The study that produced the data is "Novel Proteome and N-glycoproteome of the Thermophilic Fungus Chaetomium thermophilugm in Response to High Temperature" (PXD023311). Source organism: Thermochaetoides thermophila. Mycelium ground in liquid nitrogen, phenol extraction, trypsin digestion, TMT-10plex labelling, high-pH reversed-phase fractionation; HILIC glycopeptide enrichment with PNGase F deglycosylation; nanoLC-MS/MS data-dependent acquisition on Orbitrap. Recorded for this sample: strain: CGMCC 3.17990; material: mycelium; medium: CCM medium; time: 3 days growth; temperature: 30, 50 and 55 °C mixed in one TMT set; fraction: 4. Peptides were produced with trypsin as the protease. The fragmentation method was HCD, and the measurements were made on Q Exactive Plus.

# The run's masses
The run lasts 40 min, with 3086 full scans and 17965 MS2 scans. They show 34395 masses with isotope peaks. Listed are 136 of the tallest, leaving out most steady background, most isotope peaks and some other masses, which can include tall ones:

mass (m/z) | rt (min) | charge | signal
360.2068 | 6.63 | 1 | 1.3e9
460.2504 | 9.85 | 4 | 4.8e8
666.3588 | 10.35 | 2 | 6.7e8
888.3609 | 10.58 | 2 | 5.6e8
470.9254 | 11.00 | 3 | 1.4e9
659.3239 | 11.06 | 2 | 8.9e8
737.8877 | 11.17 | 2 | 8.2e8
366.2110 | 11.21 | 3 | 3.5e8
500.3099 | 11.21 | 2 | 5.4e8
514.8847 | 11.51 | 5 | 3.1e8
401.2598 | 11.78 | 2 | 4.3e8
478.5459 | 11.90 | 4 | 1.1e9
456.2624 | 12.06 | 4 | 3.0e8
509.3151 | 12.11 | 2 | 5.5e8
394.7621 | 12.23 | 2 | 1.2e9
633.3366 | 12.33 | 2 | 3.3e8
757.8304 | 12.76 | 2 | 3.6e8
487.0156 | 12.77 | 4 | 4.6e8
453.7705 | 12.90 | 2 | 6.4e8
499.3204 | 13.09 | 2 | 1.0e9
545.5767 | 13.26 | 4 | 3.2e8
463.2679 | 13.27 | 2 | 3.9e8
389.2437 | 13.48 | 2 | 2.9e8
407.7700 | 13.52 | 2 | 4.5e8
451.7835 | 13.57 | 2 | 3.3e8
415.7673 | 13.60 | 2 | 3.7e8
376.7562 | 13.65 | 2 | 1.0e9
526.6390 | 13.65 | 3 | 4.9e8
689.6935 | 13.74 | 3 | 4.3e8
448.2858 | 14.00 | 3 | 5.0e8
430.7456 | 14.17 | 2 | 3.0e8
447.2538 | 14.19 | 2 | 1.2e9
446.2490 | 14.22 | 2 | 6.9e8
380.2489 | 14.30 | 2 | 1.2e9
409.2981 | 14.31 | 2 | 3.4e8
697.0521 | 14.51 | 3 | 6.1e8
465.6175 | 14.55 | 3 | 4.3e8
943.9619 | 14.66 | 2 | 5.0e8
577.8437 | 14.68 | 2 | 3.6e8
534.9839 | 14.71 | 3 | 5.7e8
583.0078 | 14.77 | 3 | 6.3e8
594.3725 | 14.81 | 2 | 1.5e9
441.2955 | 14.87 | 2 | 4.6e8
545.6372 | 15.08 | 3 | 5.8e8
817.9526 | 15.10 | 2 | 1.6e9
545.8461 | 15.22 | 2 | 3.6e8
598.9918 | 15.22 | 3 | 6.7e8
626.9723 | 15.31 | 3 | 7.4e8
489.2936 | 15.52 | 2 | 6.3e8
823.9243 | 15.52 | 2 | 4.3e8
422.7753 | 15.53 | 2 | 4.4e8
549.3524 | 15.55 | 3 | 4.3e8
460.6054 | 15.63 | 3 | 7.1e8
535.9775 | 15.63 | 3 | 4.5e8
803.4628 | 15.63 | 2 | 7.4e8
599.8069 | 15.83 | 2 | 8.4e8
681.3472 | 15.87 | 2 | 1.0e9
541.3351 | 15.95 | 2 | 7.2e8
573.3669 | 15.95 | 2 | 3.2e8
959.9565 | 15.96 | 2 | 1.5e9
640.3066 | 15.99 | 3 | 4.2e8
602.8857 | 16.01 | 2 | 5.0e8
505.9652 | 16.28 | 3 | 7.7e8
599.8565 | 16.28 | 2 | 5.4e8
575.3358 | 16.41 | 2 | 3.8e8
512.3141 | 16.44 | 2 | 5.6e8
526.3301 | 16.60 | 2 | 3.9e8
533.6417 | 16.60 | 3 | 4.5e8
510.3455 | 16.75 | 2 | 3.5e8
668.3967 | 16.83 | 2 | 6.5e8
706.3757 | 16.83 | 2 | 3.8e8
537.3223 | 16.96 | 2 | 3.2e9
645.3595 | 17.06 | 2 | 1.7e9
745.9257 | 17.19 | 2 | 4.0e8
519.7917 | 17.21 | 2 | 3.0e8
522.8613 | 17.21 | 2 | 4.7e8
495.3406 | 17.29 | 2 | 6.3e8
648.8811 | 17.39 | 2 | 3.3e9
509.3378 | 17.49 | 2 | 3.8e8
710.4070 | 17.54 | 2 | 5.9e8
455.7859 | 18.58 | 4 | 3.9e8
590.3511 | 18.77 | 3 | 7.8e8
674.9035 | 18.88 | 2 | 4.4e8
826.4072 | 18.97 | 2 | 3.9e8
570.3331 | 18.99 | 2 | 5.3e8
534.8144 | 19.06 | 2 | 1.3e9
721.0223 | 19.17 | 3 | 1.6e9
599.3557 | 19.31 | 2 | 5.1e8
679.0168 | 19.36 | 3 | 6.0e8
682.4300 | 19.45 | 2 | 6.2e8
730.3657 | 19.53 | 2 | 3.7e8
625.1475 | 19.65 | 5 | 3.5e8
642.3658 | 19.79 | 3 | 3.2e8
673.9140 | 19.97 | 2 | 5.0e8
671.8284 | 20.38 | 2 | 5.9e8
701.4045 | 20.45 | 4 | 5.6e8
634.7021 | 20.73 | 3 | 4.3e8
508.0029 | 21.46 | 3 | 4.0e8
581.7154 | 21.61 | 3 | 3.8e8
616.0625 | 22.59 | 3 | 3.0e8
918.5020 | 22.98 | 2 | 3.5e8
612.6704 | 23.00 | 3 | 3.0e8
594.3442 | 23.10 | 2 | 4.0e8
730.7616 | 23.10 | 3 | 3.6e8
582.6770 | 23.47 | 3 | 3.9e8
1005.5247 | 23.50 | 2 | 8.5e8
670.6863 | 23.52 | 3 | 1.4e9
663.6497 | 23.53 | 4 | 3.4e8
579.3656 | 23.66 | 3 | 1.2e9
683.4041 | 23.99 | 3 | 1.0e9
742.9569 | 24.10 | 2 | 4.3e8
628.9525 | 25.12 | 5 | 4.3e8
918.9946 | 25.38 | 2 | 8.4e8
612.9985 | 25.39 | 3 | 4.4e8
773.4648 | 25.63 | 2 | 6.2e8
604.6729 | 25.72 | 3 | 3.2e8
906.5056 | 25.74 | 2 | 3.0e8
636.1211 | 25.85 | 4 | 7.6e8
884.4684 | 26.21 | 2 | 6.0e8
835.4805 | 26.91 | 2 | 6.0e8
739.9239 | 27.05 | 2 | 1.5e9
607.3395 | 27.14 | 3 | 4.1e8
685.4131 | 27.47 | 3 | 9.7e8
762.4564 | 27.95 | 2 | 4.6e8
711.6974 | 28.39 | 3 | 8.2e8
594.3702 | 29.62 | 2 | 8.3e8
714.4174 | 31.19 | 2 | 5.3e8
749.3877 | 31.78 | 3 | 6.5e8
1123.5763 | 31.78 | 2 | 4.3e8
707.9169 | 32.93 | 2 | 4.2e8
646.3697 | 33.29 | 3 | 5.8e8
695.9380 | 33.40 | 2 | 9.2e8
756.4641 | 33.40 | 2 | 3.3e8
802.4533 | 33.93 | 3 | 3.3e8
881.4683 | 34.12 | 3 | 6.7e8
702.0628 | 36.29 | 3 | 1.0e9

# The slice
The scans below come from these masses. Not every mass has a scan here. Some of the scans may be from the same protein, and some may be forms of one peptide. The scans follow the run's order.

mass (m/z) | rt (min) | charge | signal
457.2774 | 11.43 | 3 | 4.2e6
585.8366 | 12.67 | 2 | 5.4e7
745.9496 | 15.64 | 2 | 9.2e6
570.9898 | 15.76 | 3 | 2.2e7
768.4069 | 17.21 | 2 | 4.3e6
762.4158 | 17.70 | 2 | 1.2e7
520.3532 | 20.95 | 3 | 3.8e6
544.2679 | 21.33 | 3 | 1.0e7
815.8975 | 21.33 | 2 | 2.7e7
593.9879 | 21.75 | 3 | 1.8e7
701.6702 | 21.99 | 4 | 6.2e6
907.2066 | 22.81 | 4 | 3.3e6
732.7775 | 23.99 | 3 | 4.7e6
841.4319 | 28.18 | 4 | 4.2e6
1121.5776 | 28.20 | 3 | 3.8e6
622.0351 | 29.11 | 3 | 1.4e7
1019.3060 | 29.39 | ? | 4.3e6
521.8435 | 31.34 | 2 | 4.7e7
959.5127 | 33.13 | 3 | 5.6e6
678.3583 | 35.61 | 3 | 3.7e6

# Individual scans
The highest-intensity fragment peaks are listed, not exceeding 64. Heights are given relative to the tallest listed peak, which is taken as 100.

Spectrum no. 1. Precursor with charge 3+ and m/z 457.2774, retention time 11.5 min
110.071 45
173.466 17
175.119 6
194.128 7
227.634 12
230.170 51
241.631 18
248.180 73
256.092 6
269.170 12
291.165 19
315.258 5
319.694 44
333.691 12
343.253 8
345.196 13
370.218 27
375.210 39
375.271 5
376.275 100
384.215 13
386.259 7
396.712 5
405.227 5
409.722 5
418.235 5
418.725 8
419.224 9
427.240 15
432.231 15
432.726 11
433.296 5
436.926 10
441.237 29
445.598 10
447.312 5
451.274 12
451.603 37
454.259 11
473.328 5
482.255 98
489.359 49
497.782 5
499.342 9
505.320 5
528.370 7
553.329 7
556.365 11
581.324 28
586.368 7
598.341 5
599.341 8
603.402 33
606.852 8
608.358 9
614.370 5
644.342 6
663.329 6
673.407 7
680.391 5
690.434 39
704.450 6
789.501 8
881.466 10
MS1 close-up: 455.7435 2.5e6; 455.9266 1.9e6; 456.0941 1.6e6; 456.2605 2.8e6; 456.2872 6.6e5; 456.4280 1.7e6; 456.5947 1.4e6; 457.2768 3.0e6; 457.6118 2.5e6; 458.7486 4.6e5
Interpretation: [+229.1629]-DHVVSNIK[+229.1629]
Estimated probability: 0.99
Not ruled out: -
Peak labels:
* 376.275 = y1
* 489.359 = y2
* 603.402 = y3
* 690.434 = y4
* 789.501 = y5
* 345.196 = b1
* 482.255 = b2
* 241.631 = b2^2
* 581.324 = b3
* 291.165 = b3^2
* 680.391 = b4
* 384.215 = b5^2
* 881.466 = b6
* 441.237 = b6^2
* 497.782 = b7^2
* 673.407 = y4-17
* 375.210 = b5-18^2
* 432.231 = b6-18^2
* 432.726 = b6-17^2
* 454.259 = a2
* 553.329 = a3
* 451.274 = p-18^3
* 451.603 = p-17^3
* 110.071 = immonium H
* 230.170 = cleaved tag

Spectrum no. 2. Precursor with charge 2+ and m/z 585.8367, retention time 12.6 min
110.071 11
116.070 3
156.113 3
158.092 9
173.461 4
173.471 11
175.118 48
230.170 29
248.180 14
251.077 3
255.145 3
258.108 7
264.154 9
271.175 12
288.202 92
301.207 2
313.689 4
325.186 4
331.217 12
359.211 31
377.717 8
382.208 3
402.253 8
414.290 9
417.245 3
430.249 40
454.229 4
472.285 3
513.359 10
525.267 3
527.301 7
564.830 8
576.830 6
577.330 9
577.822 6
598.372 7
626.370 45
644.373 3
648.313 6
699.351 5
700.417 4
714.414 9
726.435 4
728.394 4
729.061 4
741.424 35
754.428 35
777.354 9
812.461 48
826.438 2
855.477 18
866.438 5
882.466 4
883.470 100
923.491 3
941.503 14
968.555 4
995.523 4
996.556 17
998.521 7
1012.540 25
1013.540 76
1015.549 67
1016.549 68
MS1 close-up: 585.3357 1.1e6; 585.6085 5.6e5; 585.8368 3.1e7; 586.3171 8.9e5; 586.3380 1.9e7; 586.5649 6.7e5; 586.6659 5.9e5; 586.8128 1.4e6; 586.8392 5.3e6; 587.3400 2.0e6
Interpretation: [+229.1629]-EAPVQEIR
Estimated probability: 0.99
Not ruled out: -
Peak labels:
* 175.118 = y1
* 288.202 = y2
* 417.245 = y3
* 644.373 = y5
* 741.424 = y6
* 812.461 = y7
* 359.211 = b1
* 430.249 = b2
* 527.301 = b3
* 626.370 = b4
* 754.428 = b5
* 883.470 = b6
* 996.556 = b7
* 158.092 = y1-17
* 271.175 = y2-17
* 866.438 = b6-17
* 331.217 = a1
* 402.253 = a2
* 598.372 = a4
* 726.435 = a5
* 855.477 = a6
* 968.555 = a7
* 576.830 = p-18^2
* 258.108 = int(QE)
* 325.186 = int(PVQ)
* 454.229 = int(PVQE)
* 230.170 = cleaved tag

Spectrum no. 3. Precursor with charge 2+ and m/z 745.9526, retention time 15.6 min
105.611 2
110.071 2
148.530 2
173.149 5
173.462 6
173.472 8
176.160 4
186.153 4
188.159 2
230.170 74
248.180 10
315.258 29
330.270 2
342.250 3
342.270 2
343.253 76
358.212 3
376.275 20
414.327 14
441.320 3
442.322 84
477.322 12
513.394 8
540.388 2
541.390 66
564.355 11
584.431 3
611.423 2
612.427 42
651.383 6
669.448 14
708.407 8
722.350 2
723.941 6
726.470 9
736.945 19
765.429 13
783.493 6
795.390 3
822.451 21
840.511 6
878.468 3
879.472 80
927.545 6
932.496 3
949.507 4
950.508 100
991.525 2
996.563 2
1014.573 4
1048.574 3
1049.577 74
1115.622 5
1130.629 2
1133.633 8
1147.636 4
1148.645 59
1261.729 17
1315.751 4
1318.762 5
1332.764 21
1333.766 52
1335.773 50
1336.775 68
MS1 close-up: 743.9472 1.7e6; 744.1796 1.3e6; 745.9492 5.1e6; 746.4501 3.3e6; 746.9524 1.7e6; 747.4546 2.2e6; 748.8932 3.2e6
Interpretation: [+229.1629]-LVVAGGGGSSTK[+229.1629]
Estimated probability: 0.99
Not ruled out: -
Peak labels:
* 376.275 = y1
* 477.322 = y2
* 564.355 = y3
* 651.383 = y4
* 708.407 = y5
* 765.429 = y6
* 822.451 = y7
* 879.472 = y8
* 950.508 = y9
* 1049.577 = y10
* 1148.645 = y11
* 343.253 = b1
* 442.322 = b2
* 541.390 = b3
* 612.427 = b4
* 669.448 = b5
* 726.470 = b6
* 783.493 = b7
* 840.511 = b8
* 927.545 = b9
* 1014.573 = b10
* 1115.622 = b11
* 932.496 = y9-18
* 1130.629 = y11-18
* 996.563 = b10-18
* 315.258 = a1
* 414.327 = a2
* 513.394 = a3
* 584.431 = a4
* 736.945 = p-18^2
* 230.170 = cleaved tag

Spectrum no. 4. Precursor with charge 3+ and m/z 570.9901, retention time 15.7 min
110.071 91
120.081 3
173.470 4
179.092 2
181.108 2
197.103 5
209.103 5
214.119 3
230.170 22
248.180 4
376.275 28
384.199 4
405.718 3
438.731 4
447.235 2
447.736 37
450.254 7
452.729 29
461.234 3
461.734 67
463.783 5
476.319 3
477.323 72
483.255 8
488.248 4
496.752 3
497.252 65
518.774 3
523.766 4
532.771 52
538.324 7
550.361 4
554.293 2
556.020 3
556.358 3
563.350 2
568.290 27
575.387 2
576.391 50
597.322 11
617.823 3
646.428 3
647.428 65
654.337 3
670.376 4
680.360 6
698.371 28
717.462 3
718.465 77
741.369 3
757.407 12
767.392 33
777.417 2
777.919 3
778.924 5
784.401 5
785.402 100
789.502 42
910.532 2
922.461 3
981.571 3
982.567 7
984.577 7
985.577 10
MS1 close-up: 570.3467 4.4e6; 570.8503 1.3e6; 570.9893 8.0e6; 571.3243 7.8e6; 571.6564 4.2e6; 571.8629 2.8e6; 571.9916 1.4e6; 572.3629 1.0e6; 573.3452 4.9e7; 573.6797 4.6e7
Interpretation: [+229.1629]-GYFTSHAAAVTK[+229.1629]
Estimated probability: 0.99
Not ruled out: -
Peak labels:
* 376.275 = y1
* 477.323 = y2
* 576.391 = y3
* 647.428 = y4
* 718.465 = y5
* 789.502 = y6
* 463.783 = y7^2
* 450.254 = b2
* 597.322 = b3
* 698.371 = b4
* 785.402 = b5
* 922.461 = b6
* 461.734 = b6^2
* 497.252 = b7^2
* 532.771 = b8^2
* 568.290 = b9^2
* 617.823 = b10^2
* 680.360 = b4-18
* 767.392 = b5-18
* 452.729 = b6-18^2
* 488.248 = b7-18^2
* 523.766 = b8-18^2
* 670.376 = a4
* 757.407 = a5
* 181.108 = int(HA-28)
* 209.103 = int(HA)
* 214.119 = int(AAA)
* 110.071 = immonium H
* 120.081 = immonium F
* 230.170 = cleaved tag

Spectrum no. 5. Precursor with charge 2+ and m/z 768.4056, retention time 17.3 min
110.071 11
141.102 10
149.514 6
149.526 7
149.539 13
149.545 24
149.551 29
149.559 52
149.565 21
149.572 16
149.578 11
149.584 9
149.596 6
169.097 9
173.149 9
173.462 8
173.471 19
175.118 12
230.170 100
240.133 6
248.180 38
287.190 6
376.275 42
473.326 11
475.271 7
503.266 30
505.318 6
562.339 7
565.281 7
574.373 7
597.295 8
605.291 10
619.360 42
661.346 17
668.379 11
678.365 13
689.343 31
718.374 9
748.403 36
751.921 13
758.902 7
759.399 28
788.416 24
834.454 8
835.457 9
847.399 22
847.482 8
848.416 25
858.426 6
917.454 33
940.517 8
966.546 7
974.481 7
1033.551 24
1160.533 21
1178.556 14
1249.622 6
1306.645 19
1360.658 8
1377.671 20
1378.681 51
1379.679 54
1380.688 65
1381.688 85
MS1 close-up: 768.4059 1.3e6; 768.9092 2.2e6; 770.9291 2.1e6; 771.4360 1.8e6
Interpretation: [+229.1629]-GSEWVEGGEK[+229.1629]
Estimated probability: 0.99
Not ruled out: -
Peak labels:
* 376.275 = y1
* 505.318 = y2
* 562.339 = y3
* 619.360 = y4
* 748.403 = y5
* 1033.551 = y7
* 1249.622 = y9
* 287.190 = b1
* 503.266 = b3
* 689.343 = b4
* 788.416 = b5
* 917.454 = b6
* 974.481 = b7
* 1160.533 = b9
* 475.271 = a3
* 661.346 = a4
* 759.399 = p-18^2
* 230.170 = cleaved tag

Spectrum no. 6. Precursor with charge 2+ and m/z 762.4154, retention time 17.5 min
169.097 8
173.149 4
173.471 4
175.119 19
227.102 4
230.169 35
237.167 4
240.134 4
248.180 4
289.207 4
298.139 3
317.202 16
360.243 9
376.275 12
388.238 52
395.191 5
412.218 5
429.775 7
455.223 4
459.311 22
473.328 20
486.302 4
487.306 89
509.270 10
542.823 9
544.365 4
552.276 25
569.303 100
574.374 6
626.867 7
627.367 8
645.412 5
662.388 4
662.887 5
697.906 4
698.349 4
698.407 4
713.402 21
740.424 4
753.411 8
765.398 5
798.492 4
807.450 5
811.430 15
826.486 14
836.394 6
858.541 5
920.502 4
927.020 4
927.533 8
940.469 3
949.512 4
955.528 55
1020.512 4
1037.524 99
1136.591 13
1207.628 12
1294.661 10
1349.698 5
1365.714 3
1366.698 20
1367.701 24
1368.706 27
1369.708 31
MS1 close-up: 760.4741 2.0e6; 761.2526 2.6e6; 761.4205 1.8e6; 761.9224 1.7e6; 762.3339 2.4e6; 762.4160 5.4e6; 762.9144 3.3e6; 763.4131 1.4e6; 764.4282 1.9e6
Interpretation: [+229.1629]-SAVPEIEPPAER
Estimated probability: 0.99
Not ruled out: -
Peak labels:
* 175.119 = y1
* 569.303 = y5
* 698.349 = y6
* 811.430 = y7
* 940.469 = y8
* 1037.524 = y9
* 1136.591 = y10
* 1207.628 = y11
* 317.202 = b1
* 388.238 = b2
* 487.306 = b3
* 713.402 = b5
* 826.486 = b6
* 955.528 = b7
* 455.223 = y4-17
* 552.276 = y5-17
* 289.207 = a1
* 360.243 = a2
* 459.311 = a3
* 798.492 = a6
* 927.533 = a7
* 753.411 = p-18^2
* 169.097 = int(PA)
* 227.102 = int(PE)
* 298.139 = int(PAE)
* 395.191 = int(EPPA)
* 230.169 = cleaved tag
Further peaks fit a co-eluting peptide: [+229.1629]-YAATEIAPTK[+229.1629]/2 at m/z 761.95, with y1 376.275, y3 574.374, y4 645.412, b5 765.398, b7 949.512

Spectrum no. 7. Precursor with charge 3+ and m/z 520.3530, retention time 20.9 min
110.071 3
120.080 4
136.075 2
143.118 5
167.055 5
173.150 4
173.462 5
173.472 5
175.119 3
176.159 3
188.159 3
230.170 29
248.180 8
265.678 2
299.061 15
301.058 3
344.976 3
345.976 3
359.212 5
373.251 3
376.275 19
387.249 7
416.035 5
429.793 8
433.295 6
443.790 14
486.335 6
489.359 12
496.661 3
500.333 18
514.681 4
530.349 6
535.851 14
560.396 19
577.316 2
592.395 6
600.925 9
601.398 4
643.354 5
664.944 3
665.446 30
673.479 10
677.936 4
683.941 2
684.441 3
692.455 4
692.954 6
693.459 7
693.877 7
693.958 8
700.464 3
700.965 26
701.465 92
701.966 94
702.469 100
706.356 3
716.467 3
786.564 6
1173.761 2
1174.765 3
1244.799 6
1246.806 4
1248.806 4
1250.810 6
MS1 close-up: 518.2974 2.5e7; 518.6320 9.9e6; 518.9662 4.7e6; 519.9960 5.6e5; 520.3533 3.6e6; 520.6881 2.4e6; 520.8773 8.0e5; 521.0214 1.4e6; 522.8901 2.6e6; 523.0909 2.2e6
Interpretation: [+229.1629]-EAVK[+229.1629]LALK[+229.1629]
Estimated probability: 0.99
Not ruled out: -
Peak labels:
* 376.275 = y1
* 489.359 = y2
* 560.396 = y3
* 673.479 = y4
* 600.925 = y7^2
* 359.212 = b1
* 443.790 = b4^2
* 500.333 = b5^2
* 535.851 = b6^2
* 592.395 = b7^2
* 514.681 = p-17^3
* 230.170 = cleaved tag

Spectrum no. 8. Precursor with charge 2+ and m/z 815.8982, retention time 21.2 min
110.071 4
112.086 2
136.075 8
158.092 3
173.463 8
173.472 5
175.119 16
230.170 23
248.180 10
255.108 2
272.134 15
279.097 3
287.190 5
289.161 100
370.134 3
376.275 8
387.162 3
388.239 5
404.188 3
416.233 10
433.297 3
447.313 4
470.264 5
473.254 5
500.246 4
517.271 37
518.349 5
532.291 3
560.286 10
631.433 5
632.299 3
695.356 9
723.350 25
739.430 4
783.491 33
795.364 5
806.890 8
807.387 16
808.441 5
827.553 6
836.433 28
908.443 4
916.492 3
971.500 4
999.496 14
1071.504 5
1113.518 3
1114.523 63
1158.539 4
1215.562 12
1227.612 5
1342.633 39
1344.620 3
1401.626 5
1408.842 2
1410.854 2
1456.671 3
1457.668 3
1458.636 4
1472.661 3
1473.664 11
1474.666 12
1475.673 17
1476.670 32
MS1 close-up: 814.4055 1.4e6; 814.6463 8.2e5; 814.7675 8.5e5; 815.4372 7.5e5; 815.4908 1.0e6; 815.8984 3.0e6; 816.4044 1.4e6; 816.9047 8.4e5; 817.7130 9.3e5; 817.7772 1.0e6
Interpretation: [+229.1629]-GEGSYLYDIDNR
Estimated probability: 0.99
Not ruled out: -
Peak labels:
* 175.119 = y1
* 289.161 = y2
* 404.188 = y3
* 517.271 = y4
* 632.299 = y5
* 795.364 = y6
* 908.443 = y7
* 1071.504 = y8
* 1158.539 = y9
* 1215.562 = y10
* 287.190 = b1
* 416.233 = b2
* 473.254 = b3
* 560.286 = b4
* 723.350 = b5
* 836.433 = b6
* 999.496 = b7
* 1114.523 = b8
* 1227.612 = b9
* 1342.633 = b10
* 1456.671 = b11
* 158.092 = y1-17
* 272.134 = y2-17
* 387.162 = y3-17
* 500.246 = y4-17
* 388.239 = a2
* 532.291 = a4
* 695.356 = a5
* 808.441 = a6
* 971.500 = a7
* 806.890 = p-18^2
* 807.387 = p-17^2
* 279.097 = int(YD)
* 112.086 = immonium R-17
* 136.075 = immonium Y
* 230.170 = cleaved tag
* 1457.668 = b11+i

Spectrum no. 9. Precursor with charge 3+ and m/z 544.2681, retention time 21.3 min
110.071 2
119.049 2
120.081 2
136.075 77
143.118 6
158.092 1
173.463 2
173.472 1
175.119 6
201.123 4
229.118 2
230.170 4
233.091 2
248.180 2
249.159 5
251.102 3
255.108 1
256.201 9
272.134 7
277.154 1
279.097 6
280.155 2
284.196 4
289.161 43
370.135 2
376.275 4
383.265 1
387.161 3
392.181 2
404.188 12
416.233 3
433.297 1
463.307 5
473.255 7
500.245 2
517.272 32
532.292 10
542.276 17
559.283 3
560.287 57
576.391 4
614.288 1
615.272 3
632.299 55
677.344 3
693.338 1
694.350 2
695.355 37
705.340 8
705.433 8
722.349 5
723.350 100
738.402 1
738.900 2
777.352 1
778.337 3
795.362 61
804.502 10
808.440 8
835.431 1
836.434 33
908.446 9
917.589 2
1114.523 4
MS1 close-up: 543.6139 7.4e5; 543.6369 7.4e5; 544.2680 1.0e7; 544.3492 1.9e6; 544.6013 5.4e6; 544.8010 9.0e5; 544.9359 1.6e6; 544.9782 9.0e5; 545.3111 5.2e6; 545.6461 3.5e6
The same neutral mass as scan 8, in a different charge state and at about the same time. The peaks in common include scan 8's b8, y1, y2, y3, y4, y5, y6 and y7.
Interpretation: [+229.1629]-GEGSYLYDIDNR
Estimated probability: 0.99
Not ruled out: -
Peak labels:
* 175.119 = y1
* 289.161 = y2
* 404.188 = y3
* 517.272 = y4
* 632.299 = y5
* 795.362 = y6
* 908.446 = y7
* 416.233 = b2
* 473.255 = b3
* 560.287 = b4
* 723.350 = b5
* 836.434 = b6
* 1114.523 = b8
* 158.092 = y1-17
* 272.134 = y2-17
* 387.161 = y3-17
* 500.245 = y4-17
* 614.288 = y5-18
* 615.272 = y5-17
* 777.352 = y6-18
* 778.337 = y6-17
* 542.276 = b4-18
* 705.340 = b5-18
* 532.292 = a4
* 695.355 = a5
* 808.440 = a6
* 201.123 = int(DI-28)
* 229.118 = int(DI)
* 233.091 = int(SY-18)
* 249.159 = int(YL-28)
* 251.102 = int(SY)
* 277.154 = int(YL)
* 279.097 = int(YD)
* 392.181 = int(LYD)
* 136.075 = immonium Y
* 230.170 = cleaved tag

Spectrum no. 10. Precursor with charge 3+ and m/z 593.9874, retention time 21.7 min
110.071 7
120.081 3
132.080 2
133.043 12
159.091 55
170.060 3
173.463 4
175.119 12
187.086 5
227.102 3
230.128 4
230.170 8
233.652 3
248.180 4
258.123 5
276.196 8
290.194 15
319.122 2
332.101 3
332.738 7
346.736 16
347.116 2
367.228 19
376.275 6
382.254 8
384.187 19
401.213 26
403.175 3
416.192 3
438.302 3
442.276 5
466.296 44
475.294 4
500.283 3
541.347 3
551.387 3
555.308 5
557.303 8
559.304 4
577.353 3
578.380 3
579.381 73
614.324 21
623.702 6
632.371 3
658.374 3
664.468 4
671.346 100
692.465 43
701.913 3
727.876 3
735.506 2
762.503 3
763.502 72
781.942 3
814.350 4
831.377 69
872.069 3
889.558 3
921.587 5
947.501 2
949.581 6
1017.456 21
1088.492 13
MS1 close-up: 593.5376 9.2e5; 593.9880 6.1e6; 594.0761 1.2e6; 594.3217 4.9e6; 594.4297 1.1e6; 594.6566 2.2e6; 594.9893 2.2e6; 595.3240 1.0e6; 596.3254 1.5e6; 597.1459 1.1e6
Interpretation: [+229.1629]-HVLIAWC[+57.0215]GGGVPER
Estimated probability: 0.99
Not ruled out: -
Peak labels:
* 175.119 = y1
* 401.213 = y3
* 500.283 = y4
* 557.303 = y5
* 614.324 = y6
* 671.346 = y7
* 831.377 = y8
* 416.192 = y8^2
* 1017.456 = y9
* 1088.492 = y10
* 367.228 = b1
* 466.296 = b2
* 233.652 = b2^2
* 579.381 = b3
* 290.194 = b3^2
* 692.465 = b4
* 346.736 = b4^2
* 763.502 = b5
* 382.254 = b5^2
* 949.581 = b6
* 475.294 = b6^2
* 555.308 = b7^2
* 384.187 = y3-17
* 814.350 = y8-17
* 438.302 = a2
* 551.387 = a3
* 664.468 = a4
* 735.506 = a5
* 921.587 = a6
* 227.102 = int(PE)
* 230.128 = int(AW-28)
* 258.123 = int(AW)
* 319.122 = int(WC[+57.0215]-28)
* 332.101 = int(C[+57.0215]GGG)
* 347.116 = int(WC[+57.0215])
* 110.071 = immonium H
* 133.043 = immonium C(cam)
* 159.091 = immonium W
* 230.170 = cleaved tag

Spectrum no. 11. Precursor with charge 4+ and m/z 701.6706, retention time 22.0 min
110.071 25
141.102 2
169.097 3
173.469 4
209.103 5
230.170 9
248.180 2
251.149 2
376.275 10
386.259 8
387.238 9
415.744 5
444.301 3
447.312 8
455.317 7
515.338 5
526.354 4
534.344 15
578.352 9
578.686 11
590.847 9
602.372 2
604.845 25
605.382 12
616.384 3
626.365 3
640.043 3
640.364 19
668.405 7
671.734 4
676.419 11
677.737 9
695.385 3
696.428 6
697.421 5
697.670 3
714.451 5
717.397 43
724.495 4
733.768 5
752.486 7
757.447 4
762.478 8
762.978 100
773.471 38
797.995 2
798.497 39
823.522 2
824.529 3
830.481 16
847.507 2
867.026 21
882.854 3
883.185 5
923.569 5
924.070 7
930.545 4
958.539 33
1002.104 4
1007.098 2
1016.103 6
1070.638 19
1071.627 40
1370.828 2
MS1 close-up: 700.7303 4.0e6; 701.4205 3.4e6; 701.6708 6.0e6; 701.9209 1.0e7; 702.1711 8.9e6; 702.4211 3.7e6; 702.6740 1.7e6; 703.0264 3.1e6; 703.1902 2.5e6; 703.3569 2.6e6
Interpretation: [+229.1629]-TIASDLQLHAPK[+229.1629]PSLPAASAK[+229.1629]
Estimated probability: 0.99
Not ruled out: -
Peak labels:
* 376.275 = y1
* 447.312 = y2
* 534.344 = y3
* 605.382 = y4
* 676.419 = y5
* 773.471 = y6
* 387.238 = y6^2
* 1070.638 = y9
* 714.451 = y10^2
* 762.978 = y11^2
* 798.497 = y12^2
* 867.026 = y13^2
* 578.352 = y13^3
* 923.569 = y14^2
* 696.428 = y16^3
* 590.847 = y19^4
* 444.301 = b2
* 515.338 = b3
* 602.372 = b4
* 717.397 = b5
* 830.481 = b6
* 958.539 = b7
* 1071.627 = b8
* 604.845 = b9^2
* 640.364 = b10^2
* 578.686 = b12^3
* 640.043 = b14^3
* 1016.103 = b15^2
* 677.737 = b15^3
* 733.768 = b17^3
* 757.447 = b18^3
* 1007.098 = b15-18^2
* 930.545 = a7
* 697.421 = p-17^4
* 141.102 = int(AP-28)
* 169.097 = int(AP)
* 209.103 = int(HA)
* 251.149 = int(LH)
* 455.317 = int(PK[+229.1629])
* 526.354 = int(APK[+229.1629])
* 752.486 = int(PK[+229.1629]PSL)
* 110.071 = immonium H
* 230.170 = cleaved tag
* 697.670 = p-17^4+i
* 924.070 = y14^2+i

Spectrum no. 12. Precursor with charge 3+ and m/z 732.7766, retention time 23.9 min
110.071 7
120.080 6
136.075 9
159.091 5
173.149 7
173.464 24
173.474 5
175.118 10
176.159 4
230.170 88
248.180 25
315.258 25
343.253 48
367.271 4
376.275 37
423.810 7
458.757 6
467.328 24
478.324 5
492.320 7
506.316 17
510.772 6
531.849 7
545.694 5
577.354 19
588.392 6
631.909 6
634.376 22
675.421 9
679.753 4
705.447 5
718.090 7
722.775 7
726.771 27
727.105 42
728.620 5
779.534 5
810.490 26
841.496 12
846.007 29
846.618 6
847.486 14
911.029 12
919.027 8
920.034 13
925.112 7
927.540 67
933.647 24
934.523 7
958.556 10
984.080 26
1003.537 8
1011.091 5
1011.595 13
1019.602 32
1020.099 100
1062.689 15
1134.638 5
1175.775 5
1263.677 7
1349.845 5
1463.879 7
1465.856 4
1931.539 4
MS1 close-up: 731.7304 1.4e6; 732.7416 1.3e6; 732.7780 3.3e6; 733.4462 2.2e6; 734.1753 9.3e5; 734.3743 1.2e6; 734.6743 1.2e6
Interpretation: [+229.1629]-IYAGVNSSLESIK[+229.1629]K[+229.1629]
Estimated probability: 0.99
Not ruled out: -
Peak labels:
* 376.275 = y1
* 367.271 = y2^2
* 846.618 = y3
* 423.810 = y3^2
* 933.647 = y4
* 467.328 = y4^2
* 1062.689 = y5
* 531.849 = y5^2
* 1175.775 = y6
* 588.392 = y6^2
* 631.909 = y7^2
* 1349.845 = y8
* 675.421 = y8^2
* 1463.879 = y9
* 810.490 = y11^2
* 846.007 = y12^2
* 927.540 = y13^2
* 343.253 = b1
* 506.316 = b2
* 577.354 = b3
* 634.376 = b4
* 847.486 = b6
* 934.523 = b7
* 1134.638 = b9
* 1263.677 = b10
* 911.029 = b13^2
* 919.027 = y13-17^2
* 1003.537 = b8-18
* 315.258 = a1
* 478.324 = a2
* 726.771 = p-18^3
* 727.105 = p-17^3
* 136.075 = immonium Y
* 230.170 = cleaved tag

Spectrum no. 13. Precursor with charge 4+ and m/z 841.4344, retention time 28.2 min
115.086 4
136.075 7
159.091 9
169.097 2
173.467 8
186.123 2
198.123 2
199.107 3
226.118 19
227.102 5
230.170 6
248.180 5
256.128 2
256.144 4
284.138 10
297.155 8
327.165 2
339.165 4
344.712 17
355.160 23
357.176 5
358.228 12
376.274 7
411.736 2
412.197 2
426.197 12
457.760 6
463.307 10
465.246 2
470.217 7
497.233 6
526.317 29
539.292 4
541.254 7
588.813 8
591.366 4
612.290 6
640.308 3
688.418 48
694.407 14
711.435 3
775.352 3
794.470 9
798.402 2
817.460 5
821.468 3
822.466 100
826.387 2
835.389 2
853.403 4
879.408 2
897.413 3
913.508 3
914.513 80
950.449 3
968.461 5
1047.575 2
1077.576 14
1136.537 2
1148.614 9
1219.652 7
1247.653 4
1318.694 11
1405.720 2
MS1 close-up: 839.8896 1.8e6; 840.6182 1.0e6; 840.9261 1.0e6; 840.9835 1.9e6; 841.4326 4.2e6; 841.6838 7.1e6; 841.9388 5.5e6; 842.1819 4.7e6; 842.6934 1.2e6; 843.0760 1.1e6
Interpretation: [+229.1629]-QPAPAQPQEAAPSATPWWAAYPEPQSK[+229.1629]
Estimated probability: 0.99
Not ruled out: -
Peak labels:
* 376.274 = y1
* 463.307 = y2
* 591.366 = y3
* 688.418 = y4
* 344.712 = y4^2
* 817.460 = y5
* 914.513 = y6
* 457.760 = y6^2
* 1077.576 = y7
* 539.292 = y7^2
* 1148.614 = y8
* 1219.652 = y9
* 1405.720 = y10
* 358.228 = b1
* 526.317 = b3
* 694.407 = b5
* 822.466 = b6
* 1047.575 = b8
* 1247.653 = b10
* 1318.694 = b11
* 794.470 = a6
* 169.097 = int(PA)
* 198.123 = int(QP-28)
* 199.107 = int(TP)
* 226.118 = int(QP)
* 227.102 = int(PE)
* 256.128 = int(APS)
* 256.144 = int(PW-28)
* 284.138 = int(PW)
* 297.155 = int(PAQ)
* 327.165 = int(AAPS)
* 355.160 = int(PQE)
* 357.176 = int(PSAT)
* 426.197 = int(PQEA)
* 465.246 = int(PAPAQ)
* 470.217 = int(PWW)
* 497.233 = int(PQEAA)
* 541.254 = int(PWWA)
* 612.290 = int(PWWAA)
* 640.308 = int(PSATPW)
* 775.352 = int(PWWAAY)
* 136.075 = immonium Y
* 159.091 = immonium W
* 230.170 = cleaved tag

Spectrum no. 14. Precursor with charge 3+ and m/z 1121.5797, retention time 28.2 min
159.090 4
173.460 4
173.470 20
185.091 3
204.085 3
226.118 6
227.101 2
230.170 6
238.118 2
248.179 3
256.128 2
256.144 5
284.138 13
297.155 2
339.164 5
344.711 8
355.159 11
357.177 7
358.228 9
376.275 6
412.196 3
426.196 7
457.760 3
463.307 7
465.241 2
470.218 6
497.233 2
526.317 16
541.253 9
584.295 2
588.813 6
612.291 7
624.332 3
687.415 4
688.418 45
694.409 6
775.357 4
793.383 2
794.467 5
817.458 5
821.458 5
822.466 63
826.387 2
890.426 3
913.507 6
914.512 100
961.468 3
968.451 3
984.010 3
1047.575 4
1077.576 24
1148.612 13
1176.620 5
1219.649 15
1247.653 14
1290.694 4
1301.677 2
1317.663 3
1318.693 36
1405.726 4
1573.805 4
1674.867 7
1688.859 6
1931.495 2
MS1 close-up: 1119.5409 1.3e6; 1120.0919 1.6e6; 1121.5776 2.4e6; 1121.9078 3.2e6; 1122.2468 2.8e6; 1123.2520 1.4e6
Same neutral mass as scan 13, at another charge and at about the same time. The peaks in common include scan 13's y4^2, y5, y6, y6^2, y7, y8, y9 and y10.
Interpretation: [+229.1629]-QPAPAQPQEAAPSATPWWAAYPEPQSK[+229.1629]
Estimated probability: 0.99
Not ruled out: -
Peak labels:
* 376.275 = y1
* 463.307 = y2
* 688.418 = y4
* 344.711 = y4^2
* 817.458 = y5
* 914.512 = y6
* 457.760 = y6^2
* 1077.576 = y7
* 1148.612 = y8
* 1219.649 = y9
* 1405.726 = y10
* 1688.859 = y12
* 358.228 = b1
* 526.317 = b3
* 694.409 = b5
* 822.466 = b6
* 1047.575 = b8
* 1176.620 = b9
* 1247.653 = b10
* 1318.693 = b11
* 1573.805 = b14
* 1674.867 = b15
* 1301.677 = b11-17
* 794.467 = a6
* 1290.694 = a11
* 185.091 = int(PS)
* 226.118 = int(QP)
* 227.101 = int(PE)
* 238.118 = int(APS-18)
* 256.128 = int(APS)
* 256.144 = int(PW-28)
* 284.138 = int(PW)
* 297.155 = int(PAQ)
* 355.159 = int(PQE)
* 357.177 = int(PSAT)
* 426.196 = int(PQEA)
* 470.218 = int(PWW)
* 497.233 = int(PQEAA)
* 541.253 = int(PWWA)
* 612.291 = int(PWWAA)
* 775.357 = int(PWWAAY)
* 159.090 = immonium W
* 230.170 = cleaved tag

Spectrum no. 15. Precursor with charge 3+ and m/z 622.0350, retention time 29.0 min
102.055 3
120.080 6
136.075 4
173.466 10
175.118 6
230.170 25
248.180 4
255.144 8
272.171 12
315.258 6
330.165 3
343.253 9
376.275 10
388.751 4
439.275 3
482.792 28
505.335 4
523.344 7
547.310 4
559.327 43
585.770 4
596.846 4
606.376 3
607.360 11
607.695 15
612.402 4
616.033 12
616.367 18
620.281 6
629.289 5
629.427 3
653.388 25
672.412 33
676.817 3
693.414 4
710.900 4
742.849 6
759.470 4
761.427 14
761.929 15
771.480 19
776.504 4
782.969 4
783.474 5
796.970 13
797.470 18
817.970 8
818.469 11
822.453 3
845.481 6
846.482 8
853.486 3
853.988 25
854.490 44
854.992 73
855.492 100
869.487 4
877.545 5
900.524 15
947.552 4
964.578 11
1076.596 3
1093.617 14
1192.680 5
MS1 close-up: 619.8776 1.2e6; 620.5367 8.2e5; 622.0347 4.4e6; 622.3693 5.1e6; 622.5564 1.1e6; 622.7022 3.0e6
Interpretation: [+229.1629]-LTDLVESTFK[+229.1629]PR
Estimated probability: 0.99
Not ruled out: -
Peak labels:
* 175.118 = y1
* 272.171 = y2
* 629.427 = y3
* 776.504 = y4
* 388.751 = y4^2
* 877.545 = y5
* 439.275 = y5^2
* 964.578 = y6
* 482.792 = y6^2
* 1093.617 = y7
* 547.310 = y7^2
* 1192.680 = y8
* 596.846 = y8^2
* 653.388 = y9^2
* 710.900 = y10^2
* 761.427 = y11^2
* 343.253 = b1
* 559.327 = b3
* 672.412 = b4
* 771.480 = b5
* 900.524 = b6
* 796.970 = b10^2
* 255.144 = y2-17
* 612.402 = y3-17
* 759.470 = y4-17
* 947.552 = y6-17
* 1076.596 = y7-17
* 315.258 = a1
* 616.033 = p-18^3
* 330.165 = int(TDL)
* 505.335 = int(FK[+229.1629])
* 606.376 = int(TFK[+229.1629])
* 693.414 = int(STFK[+229.1629])
* 102.055 = immonium E
* 120.080 = immonium F
* 230.170 = cleaved tag
* 616.367 = p-18^3+i
* 761.929 = y11^2+i
* 797.470 = b10^2+i

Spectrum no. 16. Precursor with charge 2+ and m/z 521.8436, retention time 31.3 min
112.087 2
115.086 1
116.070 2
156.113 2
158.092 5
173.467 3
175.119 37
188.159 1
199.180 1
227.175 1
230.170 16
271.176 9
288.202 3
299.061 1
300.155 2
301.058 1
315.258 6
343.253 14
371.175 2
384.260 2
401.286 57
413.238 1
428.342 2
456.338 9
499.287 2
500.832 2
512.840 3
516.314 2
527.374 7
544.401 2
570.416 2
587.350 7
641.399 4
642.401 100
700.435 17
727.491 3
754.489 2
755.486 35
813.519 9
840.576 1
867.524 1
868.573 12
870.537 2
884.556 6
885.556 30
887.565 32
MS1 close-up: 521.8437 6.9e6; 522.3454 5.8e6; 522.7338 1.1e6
Interpretation: [+229.1629]-LIADILR
Estimated probability: 0.65
Not ruled out: [+229.1629]-LLADIIR - 0.35
Mass alone cannot separate the I and L versions.
Peak labels (best match):
* 175.119 = y1
* 288.202 = y2
* 401.286 = y3
* 516.314 = y4
* 587.350 = y5
* 700.435 = y6
* 343.253 = b1
* 456.338 = b2
* 527.374 = b3
* 642.401 = b4
* 755.486 = b5
* 868.573 = b6
* 158.092 = y1-17
* 271.176 = y2-17
* 384.260 = y3-17
* 499.287 = y4-17
* 315.258 = a1
* 428.342 = a2
* 727.491 = a5
* 840.576 = a6
* 512.840 = p-18^2
* 199.180 = int(IL-28)
* 227.175 = int(IL)
* 300.155 = int(IAD)
* 413.238 = int(IADI)
* 112.087 = immonium R-17
* 230.170 = cleaved tag

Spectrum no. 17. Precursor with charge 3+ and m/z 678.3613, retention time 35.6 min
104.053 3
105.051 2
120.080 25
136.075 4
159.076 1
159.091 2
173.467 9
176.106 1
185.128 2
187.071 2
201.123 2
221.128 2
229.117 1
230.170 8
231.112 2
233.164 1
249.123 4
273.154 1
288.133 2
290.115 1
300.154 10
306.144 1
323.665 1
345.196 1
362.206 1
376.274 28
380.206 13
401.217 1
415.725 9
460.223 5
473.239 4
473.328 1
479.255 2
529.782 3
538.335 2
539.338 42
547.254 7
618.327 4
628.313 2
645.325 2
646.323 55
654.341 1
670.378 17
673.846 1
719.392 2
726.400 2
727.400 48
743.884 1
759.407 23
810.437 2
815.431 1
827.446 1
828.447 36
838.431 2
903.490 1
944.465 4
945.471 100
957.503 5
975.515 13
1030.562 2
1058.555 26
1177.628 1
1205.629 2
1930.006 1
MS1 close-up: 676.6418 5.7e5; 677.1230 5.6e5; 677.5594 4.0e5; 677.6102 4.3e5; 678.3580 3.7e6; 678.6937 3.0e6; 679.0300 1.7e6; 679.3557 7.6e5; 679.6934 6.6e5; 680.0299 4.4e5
Interpretation: [+229.1629]-DDSVIADLFTGMYK[+229.1629]
Estimated probability: 0.99
Not ruled out: -
Peak labels:
* 376.274 = y1
* 539.338 = y2
* 670.378 = y3
* 727.400 = y4
* 828.447 = y5
* 975.515 = y6
* 345.196 = b1
* 460.223 = b2
* 547.254 = b3
* 646.323 = b4
* 759.407 = b5
* 945.471 = b7
* 1058.555 = b8
* 1205.629 = b9
* 810.437 = y5-18
* 957.503 = y6-18
* 479.255 = y6-18^2
* 628.313 = b4-18
* 618.327 = a4
* 1030.562 = a8
* 1177.628 = a9
* 159.076 = int(TG)
* 185.128 = int(IA)
* 187.071 = int(AD)
* 201.123 = int(DL-28)
* 221.128 = int(FT-28)
* 229.117 = int(DL)
* 231.112 = int(FT-18)
* 249.123 = int(FT)
* 288.133 = int(FTG-18)
* 290.115 = int(TGM)
* 300.154 = int(IAD)
* 306.144 = int(FTG)
* 362.206 = int(LFT)
* 104.053 = immonium M
* 120.080 = immonium F
* 136.075 = immonium Y
* 230.170 = cleaved tag

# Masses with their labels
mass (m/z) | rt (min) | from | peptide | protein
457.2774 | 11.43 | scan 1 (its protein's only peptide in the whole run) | [+229.1629]-DHVVSNIK[+229.1629] | Phospholipid:diacylglycerol acyltransferase-like protein (G0SAZ8) (rests on one peptide)
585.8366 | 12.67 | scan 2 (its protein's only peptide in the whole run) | [+229.1629]-EAPVQEIR | enoyl-[acyl-carrier-protein] reductase (G0S1D9) (rests on one peptide)
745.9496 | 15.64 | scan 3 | [+229.1629]-LVVAGGGGSSTK[+229.1629] | Guanine nucleotide-exchange factor SEC12 (G0S5B7)
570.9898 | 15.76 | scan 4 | [+229.1629]-GYFTSHAAAVTK[+229.1629] | Putative actin binding protein (G0SER2)
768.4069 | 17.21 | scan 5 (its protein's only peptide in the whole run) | [+229.1629]-GSEWVEGGEK[+229.1629] | EngB-type G domain-containing protein (G0S8V9) (rests on one peptide)
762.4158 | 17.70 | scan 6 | [+229.1629]-SAVPEIEPPAER | Putative actin binding protein (G0SER2)
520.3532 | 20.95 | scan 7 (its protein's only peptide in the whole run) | [+229.1629]-EAVK[+229.1629]LALK[+229.1629] | NADP-dependent oxidoreductase domain-containing protein (G0S9W6) (rests on one peptide)
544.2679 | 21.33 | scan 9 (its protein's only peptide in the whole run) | [+229.1629]-GEGSYLYDIDNR | acetylornithine transaminase (G0S227) (rests on one peptide)
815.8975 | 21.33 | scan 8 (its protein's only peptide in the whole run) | [+229.1629]-GEGSYLYDIDNR | acetylornithine transaminase (G0S227) (rests on one peptide)
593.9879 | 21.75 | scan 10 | [+229.1629]-HVLIAWC[+57.0215]GGGVPER | Putative actin binding protein (G0SER2)
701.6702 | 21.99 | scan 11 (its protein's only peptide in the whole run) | [+229.1629]-TIASDLQLHAPK[+229.1629]PSLPAASAK[+229.1629] | Altered inheritance of mitochondria protein 21 (G0SAM1) (rests on one peptide)
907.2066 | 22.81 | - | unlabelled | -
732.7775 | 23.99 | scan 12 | [+229.1629]-IYAGVNSSLESIK[+229.1629]K[+229.1629] | Guanine nucleotide-exchange factor SEC12 (G0S5B7)
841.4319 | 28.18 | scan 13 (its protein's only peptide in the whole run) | [+229.1629]-QPAPAQPQEAAPSATPWWAAYPEPQSK[+229.1629] | Rhodanese-like domain-containing protein (G0SEK7) (rests on one peptide)
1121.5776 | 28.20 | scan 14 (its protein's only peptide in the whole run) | [+229.1629]-QPAPAQPQEAAPSATPWWAAYPEPQSK[+229.1629] | Rhodanese-like domain-containing protein (G0SEK7) (rests on one peptide)
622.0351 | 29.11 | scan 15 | [+229.1629]-LTDLVESTFK[+229.1629]PR | Ubiquitin carboxyl-terminal hydrolase-like protein (G0S6J3)
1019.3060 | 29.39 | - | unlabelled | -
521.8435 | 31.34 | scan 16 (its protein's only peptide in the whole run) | [+229.1629]-LIADILR (I or L uncertain) | ATP-dependent 6-phosphofructokinase (G0S1R4) (rests on one peptide)
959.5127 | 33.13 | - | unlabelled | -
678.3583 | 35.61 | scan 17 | [+229.1629]-DDSVIADLFTGMYK[+229.1629] | Ubiquitin carboxyl-terminal hydrolase-like protein (G0S6J3)

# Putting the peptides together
- Scans 3 and 12: 2 peptides of Guanine nucleotide-exchange factor SEC12 (CTHT_0024240, G0S5B7, Chaetomium thermophilum). These scans cover residues 29-40 and 96-109 of its 629 residues.
- Scans 4, 6 and 10: 3 peptides of Putative actin binding protein (CTHT_0059400, G0SER2, Chaetomium thermophilum). These scans cover residues 98-111, 114-125 and 571-582 of its 789 residues.
- Scans 15 and 17: 2 peptides of Ubiquitin carboxyl-terminal hydrolase-like protein (CTHT_0026420, G0S6J3, Chaetomium thermophilum). These scans cover residues 740-751 and 1910-1923 of its 2887 residues.